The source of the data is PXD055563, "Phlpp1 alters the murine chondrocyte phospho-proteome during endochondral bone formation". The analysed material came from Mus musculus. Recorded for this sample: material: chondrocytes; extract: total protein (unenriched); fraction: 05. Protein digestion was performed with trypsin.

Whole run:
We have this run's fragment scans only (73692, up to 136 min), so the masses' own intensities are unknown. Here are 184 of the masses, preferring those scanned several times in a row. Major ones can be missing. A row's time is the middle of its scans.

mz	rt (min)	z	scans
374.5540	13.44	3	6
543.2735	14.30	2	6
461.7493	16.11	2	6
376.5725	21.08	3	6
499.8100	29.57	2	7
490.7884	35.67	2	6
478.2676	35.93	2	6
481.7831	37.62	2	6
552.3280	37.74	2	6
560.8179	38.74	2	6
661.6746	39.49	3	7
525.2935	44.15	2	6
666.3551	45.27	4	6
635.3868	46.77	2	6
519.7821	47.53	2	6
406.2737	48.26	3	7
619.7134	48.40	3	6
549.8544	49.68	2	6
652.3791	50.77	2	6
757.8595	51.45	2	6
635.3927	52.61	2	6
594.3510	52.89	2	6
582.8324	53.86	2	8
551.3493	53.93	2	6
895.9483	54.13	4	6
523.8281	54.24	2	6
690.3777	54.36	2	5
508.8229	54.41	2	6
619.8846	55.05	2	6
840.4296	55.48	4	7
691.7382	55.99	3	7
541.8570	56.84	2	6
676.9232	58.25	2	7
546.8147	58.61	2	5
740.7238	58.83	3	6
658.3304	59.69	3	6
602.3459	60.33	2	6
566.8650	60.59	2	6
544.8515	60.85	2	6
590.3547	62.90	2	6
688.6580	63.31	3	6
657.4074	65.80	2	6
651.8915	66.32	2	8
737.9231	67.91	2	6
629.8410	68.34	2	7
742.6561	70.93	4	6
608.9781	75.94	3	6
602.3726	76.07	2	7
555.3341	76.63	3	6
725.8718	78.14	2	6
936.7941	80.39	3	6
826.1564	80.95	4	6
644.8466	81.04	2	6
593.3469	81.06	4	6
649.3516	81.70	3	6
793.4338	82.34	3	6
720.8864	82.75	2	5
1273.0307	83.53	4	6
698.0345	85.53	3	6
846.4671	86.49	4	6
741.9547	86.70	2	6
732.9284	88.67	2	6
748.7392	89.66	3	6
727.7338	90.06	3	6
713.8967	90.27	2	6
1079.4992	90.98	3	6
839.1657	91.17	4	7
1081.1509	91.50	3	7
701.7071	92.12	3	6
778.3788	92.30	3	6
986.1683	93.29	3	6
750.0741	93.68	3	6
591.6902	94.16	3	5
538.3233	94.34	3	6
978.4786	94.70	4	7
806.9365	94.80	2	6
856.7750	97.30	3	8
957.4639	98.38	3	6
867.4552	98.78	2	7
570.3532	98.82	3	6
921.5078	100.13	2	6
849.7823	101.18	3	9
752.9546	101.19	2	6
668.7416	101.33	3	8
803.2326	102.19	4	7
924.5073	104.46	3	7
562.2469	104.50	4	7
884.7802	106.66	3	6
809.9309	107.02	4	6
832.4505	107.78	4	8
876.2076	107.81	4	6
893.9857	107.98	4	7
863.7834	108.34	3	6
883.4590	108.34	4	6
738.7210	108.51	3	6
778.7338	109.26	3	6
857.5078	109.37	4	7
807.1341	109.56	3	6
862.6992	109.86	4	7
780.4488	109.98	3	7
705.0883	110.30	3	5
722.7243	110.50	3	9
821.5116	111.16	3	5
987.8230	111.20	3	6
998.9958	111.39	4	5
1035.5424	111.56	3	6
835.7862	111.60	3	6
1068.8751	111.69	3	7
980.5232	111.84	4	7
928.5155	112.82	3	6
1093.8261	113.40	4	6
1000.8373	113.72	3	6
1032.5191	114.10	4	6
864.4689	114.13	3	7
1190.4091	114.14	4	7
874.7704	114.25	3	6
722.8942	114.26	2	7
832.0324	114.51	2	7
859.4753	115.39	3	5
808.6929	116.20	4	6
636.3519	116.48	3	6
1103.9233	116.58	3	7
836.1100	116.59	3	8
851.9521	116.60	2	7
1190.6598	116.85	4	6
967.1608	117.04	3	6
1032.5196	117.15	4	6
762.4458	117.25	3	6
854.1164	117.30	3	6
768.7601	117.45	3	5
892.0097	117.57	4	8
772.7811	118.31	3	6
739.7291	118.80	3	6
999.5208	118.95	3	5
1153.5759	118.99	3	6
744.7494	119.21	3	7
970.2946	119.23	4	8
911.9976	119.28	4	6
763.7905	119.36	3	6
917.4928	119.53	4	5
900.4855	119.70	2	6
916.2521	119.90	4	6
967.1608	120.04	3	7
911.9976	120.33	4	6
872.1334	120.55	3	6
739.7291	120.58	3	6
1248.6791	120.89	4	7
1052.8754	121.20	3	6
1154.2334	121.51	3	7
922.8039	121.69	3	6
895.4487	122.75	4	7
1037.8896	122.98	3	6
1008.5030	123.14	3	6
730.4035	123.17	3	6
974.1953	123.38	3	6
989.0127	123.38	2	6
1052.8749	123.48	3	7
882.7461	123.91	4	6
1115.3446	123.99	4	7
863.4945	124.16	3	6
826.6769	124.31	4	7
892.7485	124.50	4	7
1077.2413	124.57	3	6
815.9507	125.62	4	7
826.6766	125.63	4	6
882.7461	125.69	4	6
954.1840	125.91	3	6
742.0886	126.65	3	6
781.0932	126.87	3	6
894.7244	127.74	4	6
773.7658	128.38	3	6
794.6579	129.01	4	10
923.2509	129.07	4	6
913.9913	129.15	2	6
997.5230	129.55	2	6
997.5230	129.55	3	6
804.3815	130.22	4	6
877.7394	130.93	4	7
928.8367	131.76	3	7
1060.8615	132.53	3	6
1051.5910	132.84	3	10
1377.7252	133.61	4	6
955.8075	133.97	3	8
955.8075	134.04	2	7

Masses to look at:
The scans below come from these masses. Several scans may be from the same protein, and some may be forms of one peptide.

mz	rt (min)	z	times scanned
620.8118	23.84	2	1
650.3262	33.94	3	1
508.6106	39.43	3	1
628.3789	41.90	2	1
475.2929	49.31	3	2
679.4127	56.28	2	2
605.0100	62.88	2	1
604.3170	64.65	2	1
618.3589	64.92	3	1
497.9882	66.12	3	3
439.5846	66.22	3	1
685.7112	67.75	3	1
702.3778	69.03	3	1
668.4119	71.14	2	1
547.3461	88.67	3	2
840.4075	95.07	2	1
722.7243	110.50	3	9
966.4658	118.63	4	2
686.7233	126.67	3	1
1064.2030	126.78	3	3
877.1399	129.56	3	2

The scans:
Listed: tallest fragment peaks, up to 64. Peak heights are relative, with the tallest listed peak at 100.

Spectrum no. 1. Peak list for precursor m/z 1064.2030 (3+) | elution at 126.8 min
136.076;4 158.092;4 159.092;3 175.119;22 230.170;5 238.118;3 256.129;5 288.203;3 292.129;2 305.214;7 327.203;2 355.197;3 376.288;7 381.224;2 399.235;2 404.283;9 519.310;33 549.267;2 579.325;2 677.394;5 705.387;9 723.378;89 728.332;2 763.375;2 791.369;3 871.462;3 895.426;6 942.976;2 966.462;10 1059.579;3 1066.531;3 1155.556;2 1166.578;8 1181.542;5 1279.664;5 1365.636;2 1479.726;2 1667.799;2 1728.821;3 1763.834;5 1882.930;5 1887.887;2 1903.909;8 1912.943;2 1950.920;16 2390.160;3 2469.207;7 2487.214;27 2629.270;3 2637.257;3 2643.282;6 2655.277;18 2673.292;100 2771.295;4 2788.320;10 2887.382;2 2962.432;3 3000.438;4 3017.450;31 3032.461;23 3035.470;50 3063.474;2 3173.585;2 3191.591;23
Assignments: no ion series assigned
Peptide call: no reliable match

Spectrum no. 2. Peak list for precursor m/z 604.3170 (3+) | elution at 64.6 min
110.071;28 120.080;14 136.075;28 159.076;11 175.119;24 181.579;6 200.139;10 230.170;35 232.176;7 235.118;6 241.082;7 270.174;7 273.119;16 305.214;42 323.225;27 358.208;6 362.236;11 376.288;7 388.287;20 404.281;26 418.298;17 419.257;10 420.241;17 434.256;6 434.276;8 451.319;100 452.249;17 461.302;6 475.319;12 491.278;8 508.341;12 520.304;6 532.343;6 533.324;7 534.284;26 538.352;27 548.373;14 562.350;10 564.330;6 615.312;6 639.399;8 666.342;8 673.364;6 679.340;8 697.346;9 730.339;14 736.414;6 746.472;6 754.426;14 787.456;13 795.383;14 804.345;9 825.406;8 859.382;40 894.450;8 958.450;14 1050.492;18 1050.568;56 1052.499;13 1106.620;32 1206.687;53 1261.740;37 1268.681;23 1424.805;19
Assignments:
- y1 +K[+304.2071], 451.319
- y2 +S, 538.352
- y3 +T, 639.399
- y4 +D, 754.426
- b1 +[+304.2071]-M[+15.9949], 452.249
- b2 +Y, 615.312
- b3 +D, 730.339
- b4 +E, 859.382
- b5 +V, 958.450
- y4-H2O, 736.414
- b3-CH4SO, 666.342
- b4-CH4SO, 795.383
- b5-CH4SO, 894.450
- Y immonium, 136.075
- whole tag, 305.214
Peptide call: [+304.2071]-M[+15.9949]YDEVVDTSK[+304.2071]
Estimated confidence: secure, 99%
From: Acetoacetyl-CoA synthetase (Aacs, Q9D2R0)

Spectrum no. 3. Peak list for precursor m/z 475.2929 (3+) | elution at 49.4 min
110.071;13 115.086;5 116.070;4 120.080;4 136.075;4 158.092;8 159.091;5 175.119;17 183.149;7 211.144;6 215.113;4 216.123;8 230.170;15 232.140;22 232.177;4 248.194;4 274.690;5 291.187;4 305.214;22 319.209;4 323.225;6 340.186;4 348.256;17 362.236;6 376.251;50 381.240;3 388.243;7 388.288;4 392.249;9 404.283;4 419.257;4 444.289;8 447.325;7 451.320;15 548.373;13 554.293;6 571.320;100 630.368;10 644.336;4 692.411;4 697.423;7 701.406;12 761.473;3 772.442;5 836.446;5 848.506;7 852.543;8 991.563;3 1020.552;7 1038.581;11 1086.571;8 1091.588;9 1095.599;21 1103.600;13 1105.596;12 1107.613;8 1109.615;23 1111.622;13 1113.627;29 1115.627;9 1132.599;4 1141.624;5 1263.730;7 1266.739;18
Assignments:
- y1 +K[+304.2071], 451.320
- y2 +P, 548.373
- y2++, 274.690
- b2-NH3, 630.368
- b3-NH3, 701.406
- b4-NH3, 772.442
- W immonium, 159.091
- whole tag, 305.214
Peptide call: [+304.2071]-RWAASPK[+304.2071]
Estimated confidence: probable, 85%
Other candidates: something unlisted, outside chance, 15%
From: Talin-1 (Tln1, P26039) (or a close relative)

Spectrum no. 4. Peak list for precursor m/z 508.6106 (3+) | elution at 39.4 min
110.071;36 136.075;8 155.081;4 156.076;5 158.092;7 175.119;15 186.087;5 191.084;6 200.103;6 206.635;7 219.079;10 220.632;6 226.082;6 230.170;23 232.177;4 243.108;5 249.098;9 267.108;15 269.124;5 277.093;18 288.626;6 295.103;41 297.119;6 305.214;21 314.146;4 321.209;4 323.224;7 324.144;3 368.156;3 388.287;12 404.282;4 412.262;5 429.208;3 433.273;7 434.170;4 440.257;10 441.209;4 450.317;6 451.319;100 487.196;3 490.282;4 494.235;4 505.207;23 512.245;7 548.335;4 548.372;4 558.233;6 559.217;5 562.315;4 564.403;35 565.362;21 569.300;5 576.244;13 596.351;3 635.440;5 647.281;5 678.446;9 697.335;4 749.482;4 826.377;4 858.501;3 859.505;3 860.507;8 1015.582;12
Assignments:
- y1 +K[+304.2071], 451.319
- y2 +I, 564.403
- y3 +A, 635.440
- y4 +N, 749.482
- b2 +M[+15.9949]A, 219.079
- b4 +TN, 434.170
- b5 +A, 505.207
- b6 +A, 576.244
- b7 +A, 647.281
- y5-NH3, 860.507
- b2-CH4SO, 155.081
- b5-CH4SO, 441.209
- b5-H2O, 487.196
- b6-CH4SO, 512.245
- b6-H2O, 558.233
- b6-NH3, 559.217
- a2, 191.084
- int. AQN, 314.146
- whole tag, 305.214
Peptide call: M[+15.9949]ATNAAAQNAIK[+304.2071]
Estimated confidence: secure, 99%
From: Talin-1 (Tln1, P26039)

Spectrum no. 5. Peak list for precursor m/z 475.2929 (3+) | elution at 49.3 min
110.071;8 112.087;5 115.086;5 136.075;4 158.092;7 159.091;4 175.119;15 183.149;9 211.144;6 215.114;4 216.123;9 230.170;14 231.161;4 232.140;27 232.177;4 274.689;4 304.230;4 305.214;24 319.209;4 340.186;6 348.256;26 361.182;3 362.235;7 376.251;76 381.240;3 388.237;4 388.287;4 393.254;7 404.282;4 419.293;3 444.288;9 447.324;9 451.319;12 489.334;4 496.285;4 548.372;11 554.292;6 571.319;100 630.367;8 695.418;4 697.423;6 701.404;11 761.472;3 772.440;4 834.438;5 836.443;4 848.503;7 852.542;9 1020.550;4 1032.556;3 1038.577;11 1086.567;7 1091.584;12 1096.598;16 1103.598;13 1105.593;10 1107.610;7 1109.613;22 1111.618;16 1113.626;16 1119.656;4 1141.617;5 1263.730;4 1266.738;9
Same precursor as scan 3 and at about the same time. The peaks in common include scan 3's y1, y2 and y2++.
Assignments:
- y1 +K[+304.2071], 451.319
- y2 +P, 548.372
- y2++, 274.689
- b1++ +[+304.2071]-R, 231.161
- b2-NH3, 630.367
- b3-NH3, 701.404
- b4-NH3, 772.440
- R-NH3 immonium, 112.087
- W immonium, 159.091
- whole tag, 305.214
Peptide call: [+304.2071]-RWAASPK[+304.2071]
Estimated confidence: uncertain, 60%
Other candidates: [+304.2071]-K[+304.2071]DPLEGR with an M+1 precursor, outside chance, 10%; something unlisted, outside chance, 30%
From: Talin-1 (Tln1, P26039) (or a close relative), if the peptide is right

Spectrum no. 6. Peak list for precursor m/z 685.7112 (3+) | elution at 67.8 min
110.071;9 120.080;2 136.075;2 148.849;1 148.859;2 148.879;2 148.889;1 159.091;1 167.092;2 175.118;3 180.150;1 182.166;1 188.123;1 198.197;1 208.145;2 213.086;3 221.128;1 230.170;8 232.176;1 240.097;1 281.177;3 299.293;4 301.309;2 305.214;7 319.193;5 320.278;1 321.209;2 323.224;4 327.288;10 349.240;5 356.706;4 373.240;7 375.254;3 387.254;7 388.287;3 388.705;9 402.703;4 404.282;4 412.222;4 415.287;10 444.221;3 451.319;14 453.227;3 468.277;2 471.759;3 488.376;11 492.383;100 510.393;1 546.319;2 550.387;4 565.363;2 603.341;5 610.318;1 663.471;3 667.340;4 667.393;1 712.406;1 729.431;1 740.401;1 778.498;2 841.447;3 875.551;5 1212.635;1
Assignments:
- y1 +K[+304.2071], 451.319
- y2 +V, 550.387
- y3 +L, 663.471
- y4 +D, 778.498
- y5 +P, 875.551
- b3 +[+304.2071]-M[+15.9949]AS, 610.318
- b4 +G, 667.340
- b5++ +H, 402.703
- b6++ +T, 453.227
- b3-CH4SO, 546.319
- b4-CH4SO, 603.341
- b5-CH4SO, 740.401
- b6-CH4SO, 841.447
- b6-H2O++, 444.221
- H immonium, 110.071
- F immonium, 120.080
- whole tag, 305.214
Peptide call: [+304.2071]-M[+15.9949]ASGHTFQPDLVK[+304.2071]
Estimated confidence: secure, 99%
From: Acetoacetyl-CoA synthetase (Aacs, Q9D2R0)

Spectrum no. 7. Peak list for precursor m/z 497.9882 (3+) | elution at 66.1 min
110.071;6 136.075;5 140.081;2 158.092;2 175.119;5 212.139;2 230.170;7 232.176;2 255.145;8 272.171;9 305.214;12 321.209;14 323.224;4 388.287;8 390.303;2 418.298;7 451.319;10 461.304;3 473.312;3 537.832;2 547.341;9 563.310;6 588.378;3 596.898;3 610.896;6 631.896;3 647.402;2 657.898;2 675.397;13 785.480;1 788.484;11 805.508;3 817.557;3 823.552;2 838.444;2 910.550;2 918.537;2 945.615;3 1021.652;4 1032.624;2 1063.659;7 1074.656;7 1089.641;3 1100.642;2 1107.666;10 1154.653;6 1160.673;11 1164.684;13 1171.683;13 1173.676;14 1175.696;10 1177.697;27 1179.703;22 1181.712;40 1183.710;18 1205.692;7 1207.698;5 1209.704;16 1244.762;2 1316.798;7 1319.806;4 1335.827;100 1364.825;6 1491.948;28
Assignments:
- y1 +R, 175.119
- y2 +P, 272.171
- y4 +LK[+304.2071], 817.557
- y5 +Q, 945.615
- y5++, 473.312
- y6 +E, 1074.656
- y6++, 537.832
- b1 +[+304.2071]-L, 418.298
- b2 +E, 547.341
- b3 +Q, 675.397
- b4 +L, 788.484
- b5++ +K[+304.2071], 610.896
- y1-NH3, 158.092
- y2-NH3, 255.145
- a1, 390.303
- a3, 647.402
- parent, 1491.948
- whole tag, 305.214
Peptide call: [+304.2071]-LEQLK[+304.2071]PR
Estimated confidence: secure, 99%
From: Talin-1 (Tln1, P26039) (or a close relative)

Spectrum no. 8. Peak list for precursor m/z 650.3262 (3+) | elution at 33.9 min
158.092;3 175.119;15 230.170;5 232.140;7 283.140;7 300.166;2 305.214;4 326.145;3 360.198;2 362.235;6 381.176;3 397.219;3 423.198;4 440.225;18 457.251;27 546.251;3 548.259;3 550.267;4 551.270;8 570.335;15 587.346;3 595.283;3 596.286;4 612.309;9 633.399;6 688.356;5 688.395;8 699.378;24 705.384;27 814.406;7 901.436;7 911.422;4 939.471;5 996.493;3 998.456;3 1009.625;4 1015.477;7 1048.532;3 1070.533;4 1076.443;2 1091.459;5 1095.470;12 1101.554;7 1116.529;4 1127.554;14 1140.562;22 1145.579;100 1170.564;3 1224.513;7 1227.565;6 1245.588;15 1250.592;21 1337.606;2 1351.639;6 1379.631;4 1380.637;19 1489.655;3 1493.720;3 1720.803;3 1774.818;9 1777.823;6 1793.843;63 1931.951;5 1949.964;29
Assignments:
- y1 +R, 175.119
- y3 +GQ, 360.198
- y4 +P, 457.251
- y5 +L, 570.335
- y6 +E, 699.378
- y7 +D, 814.406
- y8 +S, 901.436
- y9 +N, 1015.477
- y10 +T, 1116.529
- b3 +[+304.2071]-RED, 705.384
- b6 +QTN, 1048.532
- b8 +SD, 1250.592
- b9 +E, 1379.631
- y1-NH3, 158.092
- y4-NH3, 440.225
- y9-NH3, 998.456
- y11-NH3, 1227.565
- b3-NH3, 688.356
- a9, 1351.639
- int. PGQ, 283.140
- whole tag, 305.214
Peptide call: [+304.2071]-REDQTNSDELPGQR
Estimated confidence: secure, 99%
From: Surfeit locus protein 2 (Surf2, P09926)

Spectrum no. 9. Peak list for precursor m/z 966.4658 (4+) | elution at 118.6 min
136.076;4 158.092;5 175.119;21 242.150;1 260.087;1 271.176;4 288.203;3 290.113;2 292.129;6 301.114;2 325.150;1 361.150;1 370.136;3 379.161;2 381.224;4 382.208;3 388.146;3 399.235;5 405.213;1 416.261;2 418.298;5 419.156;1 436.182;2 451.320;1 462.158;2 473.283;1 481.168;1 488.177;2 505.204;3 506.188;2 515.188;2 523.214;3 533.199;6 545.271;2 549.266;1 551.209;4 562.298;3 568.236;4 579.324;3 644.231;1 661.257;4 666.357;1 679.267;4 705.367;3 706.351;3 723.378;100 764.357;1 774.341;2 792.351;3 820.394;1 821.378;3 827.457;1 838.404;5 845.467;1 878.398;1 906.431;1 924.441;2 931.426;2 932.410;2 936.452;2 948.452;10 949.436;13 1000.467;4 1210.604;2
Assignments:
- y1 +R, 175.119
- y2 +I, 288.203
- y4 +NA, 473.283
- y9, 1000.467
- y11 +PL, 1210.604
- b1 +[+304.2071]-I, 418.298
- b5, 845.467
- y1-NH3, 158.092
- y2-NH3, 271.176
- b5-H2O, 827.457
- Y immonium, 136.076
Peptide call: [+304.2071]-IPQDSIAEIYNQWEEQGMESPLPAEDDNAIR
Estimated confidence: uncertain, 60%
Other candidates: something unlisted, uncertain, 40%
From: Nuclear pore complex protein Nup107 (Nup107, Q8BH74), if the peptide is right

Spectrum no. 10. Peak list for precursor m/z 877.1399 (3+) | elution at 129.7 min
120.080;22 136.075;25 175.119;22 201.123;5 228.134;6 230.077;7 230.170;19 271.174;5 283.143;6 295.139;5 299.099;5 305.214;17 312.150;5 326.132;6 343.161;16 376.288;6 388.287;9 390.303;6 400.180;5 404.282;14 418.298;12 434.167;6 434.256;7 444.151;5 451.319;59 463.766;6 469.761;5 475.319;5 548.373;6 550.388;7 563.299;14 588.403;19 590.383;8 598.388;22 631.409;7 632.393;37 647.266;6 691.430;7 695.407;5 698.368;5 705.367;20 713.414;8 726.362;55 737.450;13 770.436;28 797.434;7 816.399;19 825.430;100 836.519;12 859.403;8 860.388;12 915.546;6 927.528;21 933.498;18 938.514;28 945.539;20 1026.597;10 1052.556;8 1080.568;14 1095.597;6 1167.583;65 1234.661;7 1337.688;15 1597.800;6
Assignments:
- y1 +K[+304.2071], 451.319
- y2 +F, 598.388
- y3 +D, 713.414
- y4 +G, 770.436
- y5 +Y, 933.498
- y6 +F, 1080.568
- b1 +[+304.2071]-E, 434.256
- b2 +E, 563.299
- b3 +Y, 726.362
- b4 +V, 825.430
- b5 +L, 938.514
- b6 +N, 1052.556
- b7 +D, 1167.583
- b9 +IG, 1337.688
- y3-H2O, 695.407
- a3, 698.368
- a4, 797.434
- int. LN, 228.134
- int. ND, 230.077
- int. LND, 343.161
- int. NDIG, 400.180
- F immonium, 120.080
- Y immonium, 136.075
- whole tag, 305.214
Peptide call: [+304.2071]-EEYVLNDIGVIFYGDFK[+304.2071]
Estimated confidence: secure, 99%
From: Coagulation factor XIII A chain (F13a1, Q8BH61)

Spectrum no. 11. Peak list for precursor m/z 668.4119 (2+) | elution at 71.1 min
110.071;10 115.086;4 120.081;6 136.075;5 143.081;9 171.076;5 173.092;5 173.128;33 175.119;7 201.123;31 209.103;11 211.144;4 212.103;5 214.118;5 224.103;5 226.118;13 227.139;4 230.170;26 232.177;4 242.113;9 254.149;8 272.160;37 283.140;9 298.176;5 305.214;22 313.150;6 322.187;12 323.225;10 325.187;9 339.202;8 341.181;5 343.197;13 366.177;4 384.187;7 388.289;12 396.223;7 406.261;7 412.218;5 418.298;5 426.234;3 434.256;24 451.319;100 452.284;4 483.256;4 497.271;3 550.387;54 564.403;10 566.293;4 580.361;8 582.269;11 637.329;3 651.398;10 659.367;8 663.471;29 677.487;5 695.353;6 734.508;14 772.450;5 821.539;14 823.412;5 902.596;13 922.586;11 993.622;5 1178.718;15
Assignments:
- y1 +K[+304.2071], 451.319
- y2 +V, 550.387
- y3 +L, 663.471
- y4 +A, 734.508
- y5 +S, 821.539
- y6 +T, 922.586
- y7 +A, 993.622
- b2 +SI, 201.123
- b3 +A, 272.160
- b4 +A, 343.197
- b3-H2O, 254.149
- b4-H2O, 325.187
- b5-H2O, 396.223
- b6-H2O, 497.271
- a2, 173.128
- int. AA-CO, 115.086
- int. AA, 143.081
- int. AT, 173.092
- int. AAA, 214.118
- whole tag, 305.214
Peptide call: SIAAATSALVK[+304.2071]
Estimated confidence: secure, 99%
From: Talin-1 (Tln1, P26039) (or a close relative)

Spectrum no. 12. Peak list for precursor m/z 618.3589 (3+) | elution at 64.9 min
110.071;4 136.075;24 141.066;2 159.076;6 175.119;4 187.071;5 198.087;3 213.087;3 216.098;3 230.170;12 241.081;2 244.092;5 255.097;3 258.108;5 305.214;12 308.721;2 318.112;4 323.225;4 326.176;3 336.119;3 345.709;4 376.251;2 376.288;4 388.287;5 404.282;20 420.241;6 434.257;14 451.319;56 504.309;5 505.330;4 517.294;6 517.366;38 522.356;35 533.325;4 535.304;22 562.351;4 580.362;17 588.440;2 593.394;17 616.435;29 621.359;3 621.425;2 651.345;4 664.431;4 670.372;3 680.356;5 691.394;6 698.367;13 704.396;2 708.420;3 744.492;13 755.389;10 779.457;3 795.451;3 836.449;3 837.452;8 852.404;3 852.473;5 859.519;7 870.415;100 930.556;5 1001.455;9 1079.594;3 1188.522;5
Assignments:
- y1 +K[+304.2071], 451.319
- y2 +E, 580.362
- y3 +Q, 708.420
- y4 +S, 795.451
- y5 +G, 852.473
- b1 +[+304.2071]-V, 404.282
- b2 +L, 517.366
- b3 +V, 616.435
- b4 +Q, 744.492
- b5 +N[+0.9840], 859.519
- b6 +A, 930.556
- y2-H2O, 562.351
- y3-NH3, 691.394
- y3-H2O++, 345.709
- a1, 376.288
- a3, 588.440
- int. AGS-H2O, 198.087
- int. AGS, 216.098
- int. N[+0.9840]AA, 258.108
- whole tag, 305.214
Peptide call: [+304.2071]-VLVQN[+0.9840]AAGSQEK[+304.2071]
Estimated confidence: secure, 99%
From: Talin-1 (Tln1, P26039)

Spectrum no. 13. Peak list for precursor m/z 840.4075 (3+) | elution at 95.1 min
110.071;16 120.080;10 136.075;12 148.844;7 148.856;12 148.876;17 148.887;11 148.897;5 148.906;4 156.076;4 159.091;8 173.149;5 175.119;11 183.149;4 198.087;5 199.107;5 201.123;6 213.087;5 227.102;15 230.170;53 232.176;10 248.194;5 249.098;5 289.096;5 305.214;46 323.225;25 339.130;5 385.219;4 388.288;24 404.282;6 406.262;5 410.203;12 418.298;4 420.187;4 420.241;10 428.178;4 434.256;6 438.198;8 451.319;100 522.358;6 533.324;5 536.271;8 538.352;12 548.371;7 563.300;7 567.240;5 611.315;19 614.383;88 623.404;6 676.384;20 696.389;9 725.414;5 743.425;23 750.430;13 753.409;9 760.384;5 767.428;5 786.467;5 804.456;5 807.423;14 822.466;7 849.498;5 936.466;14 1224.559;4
Assignments:
- y1 +K[+304.2071], 451.319
- y2 +S, 538.352
- y4 +PD, 750.430
- b1 +[+304.2071]-E, 434.256
- b2 +E, 563.300
- b3 +I, 676.384
- b4 +M, 807.423
- b5 +E, 936.466
- b7 +C[+57.0215]Q, 1224.559
- a1, 406.262
- W immonium, 159.091
- whole tag, 305.214
Peptide call: [+304.2071]-EEIMEC[+57.0215]QVMWEPDSK[+304.2071]
Estimated confidence: probable, 95%
From: Acetoacetyl-CoA synthetase (Aacs, Q9D2R0)

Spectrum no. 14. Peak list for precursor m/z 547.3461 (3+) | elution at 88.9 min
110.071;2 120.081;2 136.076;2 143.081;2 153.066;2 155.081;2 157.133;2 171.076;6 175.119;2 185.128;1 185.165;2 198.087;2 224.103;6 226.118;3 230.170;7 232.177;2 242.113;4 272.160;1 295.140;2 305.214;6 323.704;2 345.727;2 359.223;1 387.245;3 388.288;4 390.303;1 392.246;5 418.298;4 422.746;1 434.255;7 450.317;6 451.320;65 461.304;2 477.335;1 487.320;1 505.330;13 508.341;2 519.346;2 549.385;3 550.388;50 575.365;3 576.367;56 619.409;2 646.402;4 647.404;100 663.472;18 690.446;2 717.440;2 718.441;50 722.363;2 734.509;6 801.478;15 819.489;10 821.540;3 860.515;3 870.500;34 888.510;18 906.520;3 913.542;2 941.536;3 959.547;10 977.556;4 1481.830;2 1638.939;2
Compared with scan 11, this peptide measures about 304.21 Da heavier. Recurring here: scan 11's y1, y2, y3, y4 and y5. Moved by the same mass: scan 11's b2 to 505.330, b3 to 576.367, b4 to 647.404.
Assignments:
- y1 +K[+304.2071], 451.320
- y2 +V, 550.388
- y3 +L, 663.472
- y4 +A, 734.509
- y5 +S, 821.540
- b1 +[+304.2071]-S, 392.246
- b2 +I, 505.330
- b3 +A, 576.367
- b4 +A, 647.404
- b5 +A, 718.441
- b6 +T, 819.489
- b7 +S, 906.520
- b8 +A, 977.556
- b2-H2O, 487.320
- b6-H2O, 801.478
- b7-H2O, 888.510
- b8-H2O, 959.547
- a2, 477.335
- a4, 619.409
- a5, 690.446
- int. AA, 143.081
- int. IA-CO, 157.133
- int. IA, 185.128
- int. SAL, 272.160
- whole tag, 305.214
Peptide call: [+304.2071]-SIAAATSALVK[+304.2071]
Estimated confidence: secure, 99%
From: Talin-1 (Tln1, P26039) (or a close relative)

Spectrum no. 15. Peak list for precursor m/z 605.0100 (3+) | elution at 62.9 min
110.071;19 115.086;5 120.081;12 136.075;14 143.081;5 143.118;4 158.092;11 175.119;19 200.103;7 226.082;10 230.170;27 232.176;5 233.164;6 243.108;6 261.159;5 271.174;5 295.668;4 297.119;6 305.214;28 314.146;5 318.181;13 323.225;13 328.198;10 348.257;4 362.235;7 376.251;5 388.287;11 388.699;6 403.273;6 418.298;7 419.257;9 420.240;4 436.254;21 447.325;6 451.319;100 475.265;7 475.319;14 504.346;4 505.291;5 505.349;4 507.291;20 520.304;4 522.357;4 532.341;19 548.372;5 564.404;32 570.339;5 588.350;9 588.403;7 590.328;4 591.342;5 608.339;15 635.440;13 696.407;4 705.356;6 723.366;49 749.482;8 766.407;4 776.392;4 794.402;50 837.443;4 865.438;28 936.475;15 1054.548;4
Relative to scan 4, this peptide measures about 289.20 Da heavier. The peaks in common include that scan's y1, y2, y3 and y4. Moved by the same mass: that scan's b4 to 723.366, b5 to 794.402, b6 to 865.438, b7 to 936.475.
Assignments:
- y1 +K[+304.2071], 451.319
- y2 +I, 564.404
- y3 +A, 635.440
- y4 +N, 749.482
- b1 +[+304.2071]-M, 436.254
- b2 +A, 507.291
- b3 +T, 608.339
- b4 +N[+0.9840], 723.366
- b5 +A, 794.402
- b6 +A, 865.438
- b7 +A, 936.475
- b3-H2O, 590.328
- b4-H2O, 705.356
- b5-H2O, 776.392
- a5, 766.407
- a6, 837.443
- int. AA-CO, 115.086
- int. AA, 143.081
- int. AQ, 200.103
- int. QN, 243.108
- int. AQN, 314.146
- whole tag, 305.214
Peptide call: [+304.2071]-MATN[+0.9840]AAAQNAIK[+304.2071]
Estimated confidence: secure, 99%
From: Talin-1 (Tln1, P26039)

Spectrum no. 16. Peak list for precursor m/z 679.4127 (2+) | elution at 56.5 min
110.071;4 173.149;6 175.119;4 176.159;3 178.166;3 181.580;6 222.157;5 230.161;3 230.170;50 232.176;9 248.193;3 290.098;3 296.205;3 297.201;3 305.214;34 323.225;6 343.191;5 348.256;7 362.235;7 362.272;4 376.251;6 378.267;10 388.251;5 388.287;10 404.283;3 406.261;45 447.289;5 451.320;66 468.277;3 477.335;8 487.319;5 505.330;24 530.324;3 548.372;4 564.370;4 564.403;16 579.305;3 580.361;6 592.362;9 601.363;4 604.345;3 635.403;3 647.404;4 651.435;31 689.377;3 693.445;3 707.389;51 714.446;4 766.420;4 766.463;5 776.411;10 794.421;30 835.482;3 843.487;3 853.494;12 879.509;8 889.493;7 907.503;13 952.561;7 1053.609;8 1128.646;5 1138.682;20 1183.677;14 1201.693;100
Assignments:
- y1 +K[+304.2071], 451.320
- y2 +I, 564.403
- y3 +S, 651.435
- y4 +D, 766.463
- y5 +S, 853.494
- y6 +V, 952.561
- b1 +[+304.2071]-T, 406.261
- b2 +V, 505.330
- b3 +S, 592.362
- b4 +D, 707.389
- b5 +S, 794.421
- b6 +I, 907.503
- y5-H2O, 835.482
- b2-H2O, 487.319
- b4-H2O, 689.377
- b5-H2O, 776.411
- b6-H2O, 889.493
- a1, 378.267
- a2, 477.335
- a3, 564.370
- a6, 879.509
- int. SDS, 290.098
- whole tag, 305.214
Peptide call: [+304.2071]-TVSDSIK[+304.2071]
Estimated confidence: secure, 99%
From: Talin-1 (Tln1, P26039) (or a close relative)

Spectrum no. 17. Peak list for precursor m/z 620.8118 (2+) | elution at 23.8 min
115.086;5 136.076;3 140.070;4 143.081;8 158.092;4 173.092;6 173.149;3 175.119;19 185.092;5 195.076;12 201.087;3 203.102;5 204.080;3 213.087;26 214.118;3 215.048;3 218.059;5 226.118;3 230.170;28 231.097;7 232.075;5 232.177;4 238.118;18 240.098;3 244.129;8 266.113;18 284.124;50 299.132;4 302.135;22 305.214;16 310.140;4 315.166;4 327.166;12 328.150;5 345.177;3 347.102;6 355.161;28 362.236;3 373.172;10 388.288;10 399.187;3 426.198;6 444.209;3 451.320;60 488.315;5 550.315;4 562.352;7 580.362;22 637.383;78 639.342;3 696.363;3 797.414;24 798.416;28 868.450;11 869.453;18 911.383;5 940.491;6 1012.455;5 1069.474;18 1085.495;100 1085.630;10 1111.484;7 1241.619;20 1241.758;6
Assignments:
- y1 +K[+304.2071], 451.320
- y2 +E, 580.362
- y3 +G, 637.383
- y4 +C[+57.0215], 797.414
- y5 +A, 868.450
- b2 +ET, 231.097
- b3 +A, 302.135
- b4 +A, 373.172
- b5 +A, 444.209
- y2-H2O, 562.352
- b2-H2O, 213.087
- b3-H2O, 284.124
- b4-H2O, 355.161
- b5-H2O, 426.198
- a2, 203.102
- a4, 345.177
- int. AA-CO, 115.086
- int. AA, 143.081
- int. TA, 173.092
- int. AC[+57.0215]-CO, 204.080
- int. AAA, 214.118
- int. C[+57.0215]G, 218.059
- int. TAA-H2O, 226.118
- int. AC[+57.0215], 232.075
- int. TAA, 244.129
- int. TAAA, 315.166
- int. C[+57.0215]GE, 347.102
- whole tag, 305.214
Peptide call: ETAAAC[+57.0215]GEK[+304.2071]
Estimated confidence: secure, 99%
From: Translin (Tsn, Q62348)

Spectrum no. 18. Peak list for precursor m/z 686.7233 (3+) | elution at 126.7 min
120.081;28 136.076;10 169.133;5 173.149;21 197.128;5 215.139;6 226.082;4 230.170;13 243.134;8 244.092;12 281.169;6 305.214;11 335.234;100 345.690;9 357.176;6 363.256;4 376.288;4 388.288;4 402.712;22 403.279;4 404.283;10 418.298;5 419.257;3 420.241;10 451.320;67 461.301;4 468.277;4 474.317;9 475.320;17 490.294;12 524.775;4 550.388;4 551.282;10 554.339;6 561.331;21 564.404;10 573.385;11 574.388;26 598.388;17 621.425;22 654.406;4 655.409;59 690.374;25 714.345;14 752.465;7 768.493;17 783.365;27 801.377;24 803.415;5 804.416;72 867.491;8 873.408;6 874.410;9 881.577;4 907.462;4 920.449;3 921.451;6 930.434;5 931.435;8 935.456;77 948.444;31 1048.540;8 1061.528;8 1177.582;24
Assignments:
- y1 +K[+304.2071], 451.320
- y2 +F, 598.388
- y3 +G, 655.409
- y4 +L, 768.493
- y5 +I, 881.577
- b1 +[+304.2071]-N, 419.257
- b2 +A, 490.294
- b3 +A, 561.331
- b4 +E, 690.374
- b5 +N, 804.416
- b6 +M, 935.456
- b7 +L, 1048.540
- b8 +E, 1177.582
- a6, 907.462
- int. LE-CO, 215.139
- int. EN-H2O, 226.082
- int. LE, 243.134
- int. EN, 244.092
- F immonium, 120.081
- whole tag, 305.214
Peptide call: [+304.2071]-NAAENMLEILGFK[+304.2071]
Estimated confidence: secure, 99%
From: Double-stranded RNA-binding protein Staufen homolog 1 (Stau1, Q9Z108)
Looks chimeric with: [+304.2071]-DMYSFLQDMGLK[+304.2071] (3+), giving b2 551.282, y2 564.404, y3 621.425, b3 714.345, y4 752.465, b4 801.377, y5 867.491, b5 948.444, b6 1061.528

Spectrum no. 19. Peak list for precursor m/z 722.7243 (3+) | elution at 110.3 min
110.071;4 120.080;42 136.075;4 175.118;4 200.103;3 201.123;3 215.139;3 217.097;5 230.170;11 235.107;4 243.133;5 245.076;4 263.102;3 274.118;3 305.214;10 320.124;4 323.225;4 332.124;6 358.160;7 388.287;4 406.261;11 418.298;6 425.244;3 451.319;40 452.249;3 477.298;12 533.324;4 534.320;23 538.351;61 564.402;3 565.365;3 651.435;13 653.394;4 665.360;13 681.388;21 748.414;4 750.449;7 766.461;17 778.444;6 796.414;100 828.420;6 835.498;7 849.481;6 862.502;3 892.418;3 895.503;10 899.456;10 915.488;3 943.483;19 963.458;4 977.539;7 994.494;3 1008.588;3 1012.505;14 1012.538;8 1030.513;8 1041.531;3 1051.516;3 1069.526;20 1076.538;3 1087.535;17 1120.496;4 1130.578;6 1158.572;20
Assignments:
- y1 +R, 175.118
- y7, 892.418
- y8 +A, 963.458
- y9 +I, 1076.538
- b1 +[+304.2071]-M[+15.9949], 452.249
- b4 +VGG, 665.360
- b5 +I, 778.444
- b6 +A, 849.481
- b7 +Q, 977.539
- y7-CH4SO, 828.420
- y8-CH4SO, 899.456
- y9-CH4SO, 1012.538
- a5, 750.449
- whole tag, 305.214
Peptide call: [+304.2071]-M[+15.9949]VGGIAQIIAAQEEM[+15.9949]LR
Estimated confidence: probable, 90%
From: Talin-1 (Tln1, P26039)

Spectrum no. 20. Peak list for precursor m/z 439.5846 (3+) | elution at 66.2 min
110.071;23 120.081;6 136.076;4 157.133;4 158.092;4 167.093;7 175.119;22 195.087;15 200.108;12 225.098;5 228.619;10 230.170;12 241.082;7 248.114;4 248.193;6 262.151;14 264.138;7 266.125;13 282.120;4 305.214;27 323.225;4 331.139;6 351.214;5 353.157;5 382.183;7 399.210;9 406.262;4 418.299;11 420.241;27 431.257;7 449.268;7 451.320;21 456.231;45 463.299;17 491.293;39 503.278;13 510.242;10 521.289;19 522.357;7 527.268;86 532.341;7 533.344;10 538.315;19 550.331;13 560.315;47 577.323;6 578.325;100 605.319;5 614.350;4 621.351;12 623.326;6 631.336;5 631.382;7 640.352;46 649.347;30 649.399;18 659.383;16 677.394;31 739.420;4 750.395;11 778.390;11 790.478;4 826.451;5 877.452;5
Assignments:
- y1 +R, 175.119
- y2 +S, 262.151
- y3 +H, 399.210
- y3++, 200.108
- y4 +G, 456.231
- y4++, 228.619
- y5 +A, 527.268
- y5++, 264.138
- y6 +L, 640.352
- y7 +V, 739.420
- y8 +S, 826.451
- b1 +[+304.2071]-W, 491.293
- b2 +S, 578.325
- b3 +V, 677.394
- b4 +L, 790.478
- y1-NH3, 158.092
- y3-NH3, 382.183
- y5-NH3, 510.242
- y6-NH3, 623.326
- b2-H2O, 560.315
- b3-H2O, 659.383
- a1, 463.299
- a2, 550.331
- a3, 649.399
- int. GH-CO, 167.093
- int. GH, 195.087
- int. HS, 225.098
- int. AGH, 266.125
- int. GHS, 282.120
- int. AGHS, 353.157
- H immonium, 110.071
- whole tag, 305.214
Peptide call: [+304.2071]-WSVLAGHSR
Estimated confidence: secure, 99%
From: Talin-1 (Tln1, P26039)

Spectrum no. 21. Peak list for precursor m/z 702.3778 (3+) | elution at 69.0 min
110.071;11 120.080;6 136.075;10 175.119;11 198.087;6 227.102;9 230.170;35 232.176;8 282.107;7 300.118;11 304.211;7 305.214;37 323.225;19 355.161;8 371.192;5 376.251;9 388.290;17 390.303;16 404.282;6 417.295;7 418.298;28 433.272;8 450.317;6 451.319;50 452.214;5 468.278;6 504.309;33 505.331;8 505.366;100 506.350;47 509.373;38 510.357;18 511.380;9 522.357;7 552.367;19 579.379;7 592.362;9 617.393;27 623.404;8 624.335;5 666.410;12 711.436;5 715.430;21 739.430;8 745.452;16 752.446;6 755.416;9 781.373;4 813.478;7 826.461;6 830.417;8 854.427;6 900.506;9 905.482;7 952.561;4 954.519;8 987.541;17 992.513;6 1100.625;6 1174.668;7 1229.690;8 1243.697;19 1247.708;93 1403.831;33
Assignments:
- y1 +K[+304.2071], 451.319
- y2 +T, 552.367
- y3 +Y, 715.430
- b1 +[+304.2071]-A, 376.251
- b2 +G, 433.272
- b3 +A, 504.309
- b4 +L, 617.393
- b5 +Q, 745.452
- b6 +C[+57.0215], 905.482
- b7 +S, 992.513
- int. PSD-H2O, 282.107
- int. PSD, 300.118
- Y immonium, 136.075
- whole tag, 305.214
Peptide call: [+304.2071]-AGALQC[+57.0215]SPSDVYTK[+304.2071]
Estimated confidence: secure, 99%
From: Talin-1 (Tln1, P26039)

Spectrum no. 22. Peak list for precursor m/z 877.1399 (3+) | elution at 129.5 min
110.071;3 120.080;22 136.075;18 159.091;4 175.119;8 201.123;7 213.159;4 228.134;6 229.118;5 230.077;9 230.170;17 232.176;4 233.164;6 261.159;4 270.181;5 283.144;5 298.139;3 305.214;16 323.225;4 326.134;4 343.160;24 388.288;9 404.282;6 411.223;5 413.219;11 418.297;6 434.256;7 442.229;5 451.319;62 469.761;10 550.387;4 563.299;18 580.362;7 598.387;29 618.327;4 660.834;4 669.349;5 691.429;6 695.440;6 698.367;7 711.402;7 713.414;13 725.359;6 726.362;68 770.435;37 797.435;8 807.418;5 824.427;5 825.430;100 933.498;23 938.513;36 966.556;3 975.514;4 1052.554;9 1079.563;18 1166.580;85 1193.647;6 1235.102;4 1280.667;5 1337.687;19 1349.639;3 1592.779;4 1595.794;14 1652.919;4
The same precursor as scan 10 and at about the same time. Recurring here: scan 10's b5, b6, b9, y1, y2, y3, y4 and y5.
Assignments:
- y1 +K[+304.2071], 451.319
- y2 +F, 598.387
- y3 +D, 713.414
- y4 +G, 770.435
- y5 +Y, 933.498
- y7 +IF, 1193.647
- b1 +[+304.2071]-E, 434.256
- b2 +E, 563.299
- b3 +Y, 726.362
- b4 +V, 825.430
- b5 +L, 938.513
- b6 +N, 1052.554
- b8 +DI, 1280.667
- b9 +G, 1337.687
- b4-H2O, 807.418
- a3, 698.367
- a4, 797.435
- int. DI-CO, 201.123
- int. VL, 213.159
- int. LN, 228.134
- int. DI, 229.118
- int. ND, 230.077
- int. IF-CO, 233.164
- int. IF, 261.159
- int. IGV, 270.181
- int. LND, 343.160
- int. VLND, 442.229
- F immonium, 120.080
- Y immonium, 136.075
- whole tag, 305.214
Peptide call: [+304.2071]-EEYVLNDIGVIFYGDFK[+304.2071]
Estimated confidence: secure, 99%
From: Coagulation factor XIII A chain (F13a1, Q8BH61)

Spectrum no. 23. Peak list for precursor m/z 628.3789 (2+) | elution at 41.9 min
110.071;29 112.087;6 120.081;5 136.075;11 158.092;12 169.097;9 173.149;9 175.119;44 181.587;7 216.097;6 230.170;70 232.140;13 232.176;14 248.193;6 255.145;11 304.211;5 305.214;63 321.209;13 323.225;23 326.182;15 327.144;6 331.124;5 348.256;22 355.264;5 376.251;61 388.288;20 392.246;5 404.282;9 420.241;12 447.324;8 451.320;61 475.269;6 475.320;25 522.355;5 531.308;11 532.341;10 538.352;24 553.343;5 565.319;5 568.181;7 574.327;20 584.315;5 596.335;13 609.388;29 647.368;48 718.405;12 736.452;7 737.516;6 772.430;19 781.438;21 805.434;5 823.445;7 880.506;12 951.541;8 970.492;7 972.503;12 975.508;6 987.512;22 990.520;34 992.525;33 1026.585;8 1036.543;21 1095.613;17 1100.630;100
Assignments:
- y1 +K[+304.2071], 451.320
- y2 +S, 538.352
- y3 +A, 609.388
- y5 +GD, 781.438
- y6 +V, 880.506
- b1 +[+304.2071]-A, 376.251
- b2 +V, 475.320
- b3 +G, 532.341
- b4 +D, 647.368
- b5 +A, 718.405
- b6 +S, 805.434
- a1, 348.256
- a2, 447.324
- int. GDAS, 331.124
- whole tag, 305.214
Peptide call: [+304.2071]-AVGDASK[+304.2071]
Estimated confidence: secure, 99%
From: Talin-1 (Tln1, P26039)

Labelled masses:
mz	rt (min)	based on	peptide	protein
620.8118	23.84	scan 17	ETAAAC[+57.0215]GEK[+304.2071]	Tsn
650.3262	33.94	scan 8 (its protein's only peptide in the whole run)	[+304.2071]-REDQTNSDELPGQR	Surf2 (rests on one peptide)
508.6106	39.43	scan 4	M[+15.9949]ATNAAAQNAIK[+304.2071]	Tln1
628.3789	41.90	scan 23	[+304.2071]-AVGDASK[+304.2071]	Tln1
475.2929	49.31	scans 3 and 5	[+304.2071]-RWAASPK[+304.2071]	Tln1 (or a close relative)
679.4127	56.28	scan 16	[+304.2071]-TVSDSIK[+304.2071]	Tln1 (or a close relative)
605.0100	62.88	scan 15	[+304.2071]-MATN[+0.9840]AAAQNAIK[+304.2071]	Tln1
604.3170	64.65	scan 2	[+304.2071]-M[+15.9949]YDEVVDTSK[+304.2071]	Aacs
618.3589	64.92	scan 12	[+304.2071]-VLVQN[+0.9840]AAGSQEK[+304.2071]	Tln1
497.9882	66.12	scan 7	[+304.2071]-LEQLK[+304.2071]PR	Tln1 (or a close relative)
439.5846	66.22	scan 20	[+304.2071]-WSVLAGHSR	Tln1
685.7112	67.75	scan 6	[+304.2071]-M[+15.9949]ASGHTFQPDLVK[+304.2071]	Aacs
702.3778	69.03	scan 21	[+304.2071]-AGALQC[+57.0215]SPSDVYTK[+304.2071]	Tln1
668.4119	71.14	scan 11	SIAAATSALVK[+304.2071]	Tln1 (or a close relative)
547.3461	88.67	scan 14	[+304.2071]-SIAAATSALVK[+304.2071]	Tln1 (or a close relative)
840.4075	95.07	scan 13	[+304.2071]-EEIMEC[+57.0215]QVMWEPDSK[+304.2071]	Aacs
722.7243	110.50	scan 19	[+304.2071]-M[+15.9949]VGGIAQIIAAQEEM[+15.9949]LR	Tln1
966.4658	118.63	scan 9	[+304.2071]-IPQDSIAEIYNQWEEQGMESPLPAEDDNAIR (uncertain)	Nup107, if the peptide is right
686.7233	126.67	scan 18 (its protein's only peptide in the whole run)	[+304.2071]-NAAENMLEILGFK[+304.2071]	Stau1 (rests on one peptide)
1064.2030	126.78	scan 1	unlabelled	-
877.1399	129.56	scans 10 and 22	[+304.2071]-EEYVLNDIGVIFYGDFK[+304.2071]	F13a1

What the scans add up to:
- Scans 2, 6 and 13: 3 peptides of Acetoacetyl-CoA synthetase (Aacs, Q9D2R0). These scans cover residues 10-24, 76-85 and 589-601 of its 672 residues.
- Scans 3, 4, 7, 11, 12, 14, 15, 16, 19, 20, 21 and 23: 10 peptides of Talin-1 (Tln1, P26039). These scans cover residues 358-364, 899-910, 1215-1221, 1630-1645, 1934-1947, 2032-2043, 2323-2329, 2351-2361 and 2494-2510 of its 2541 residues. 4 of the peptides could also come from a close relative. Scan 5 may belong here too.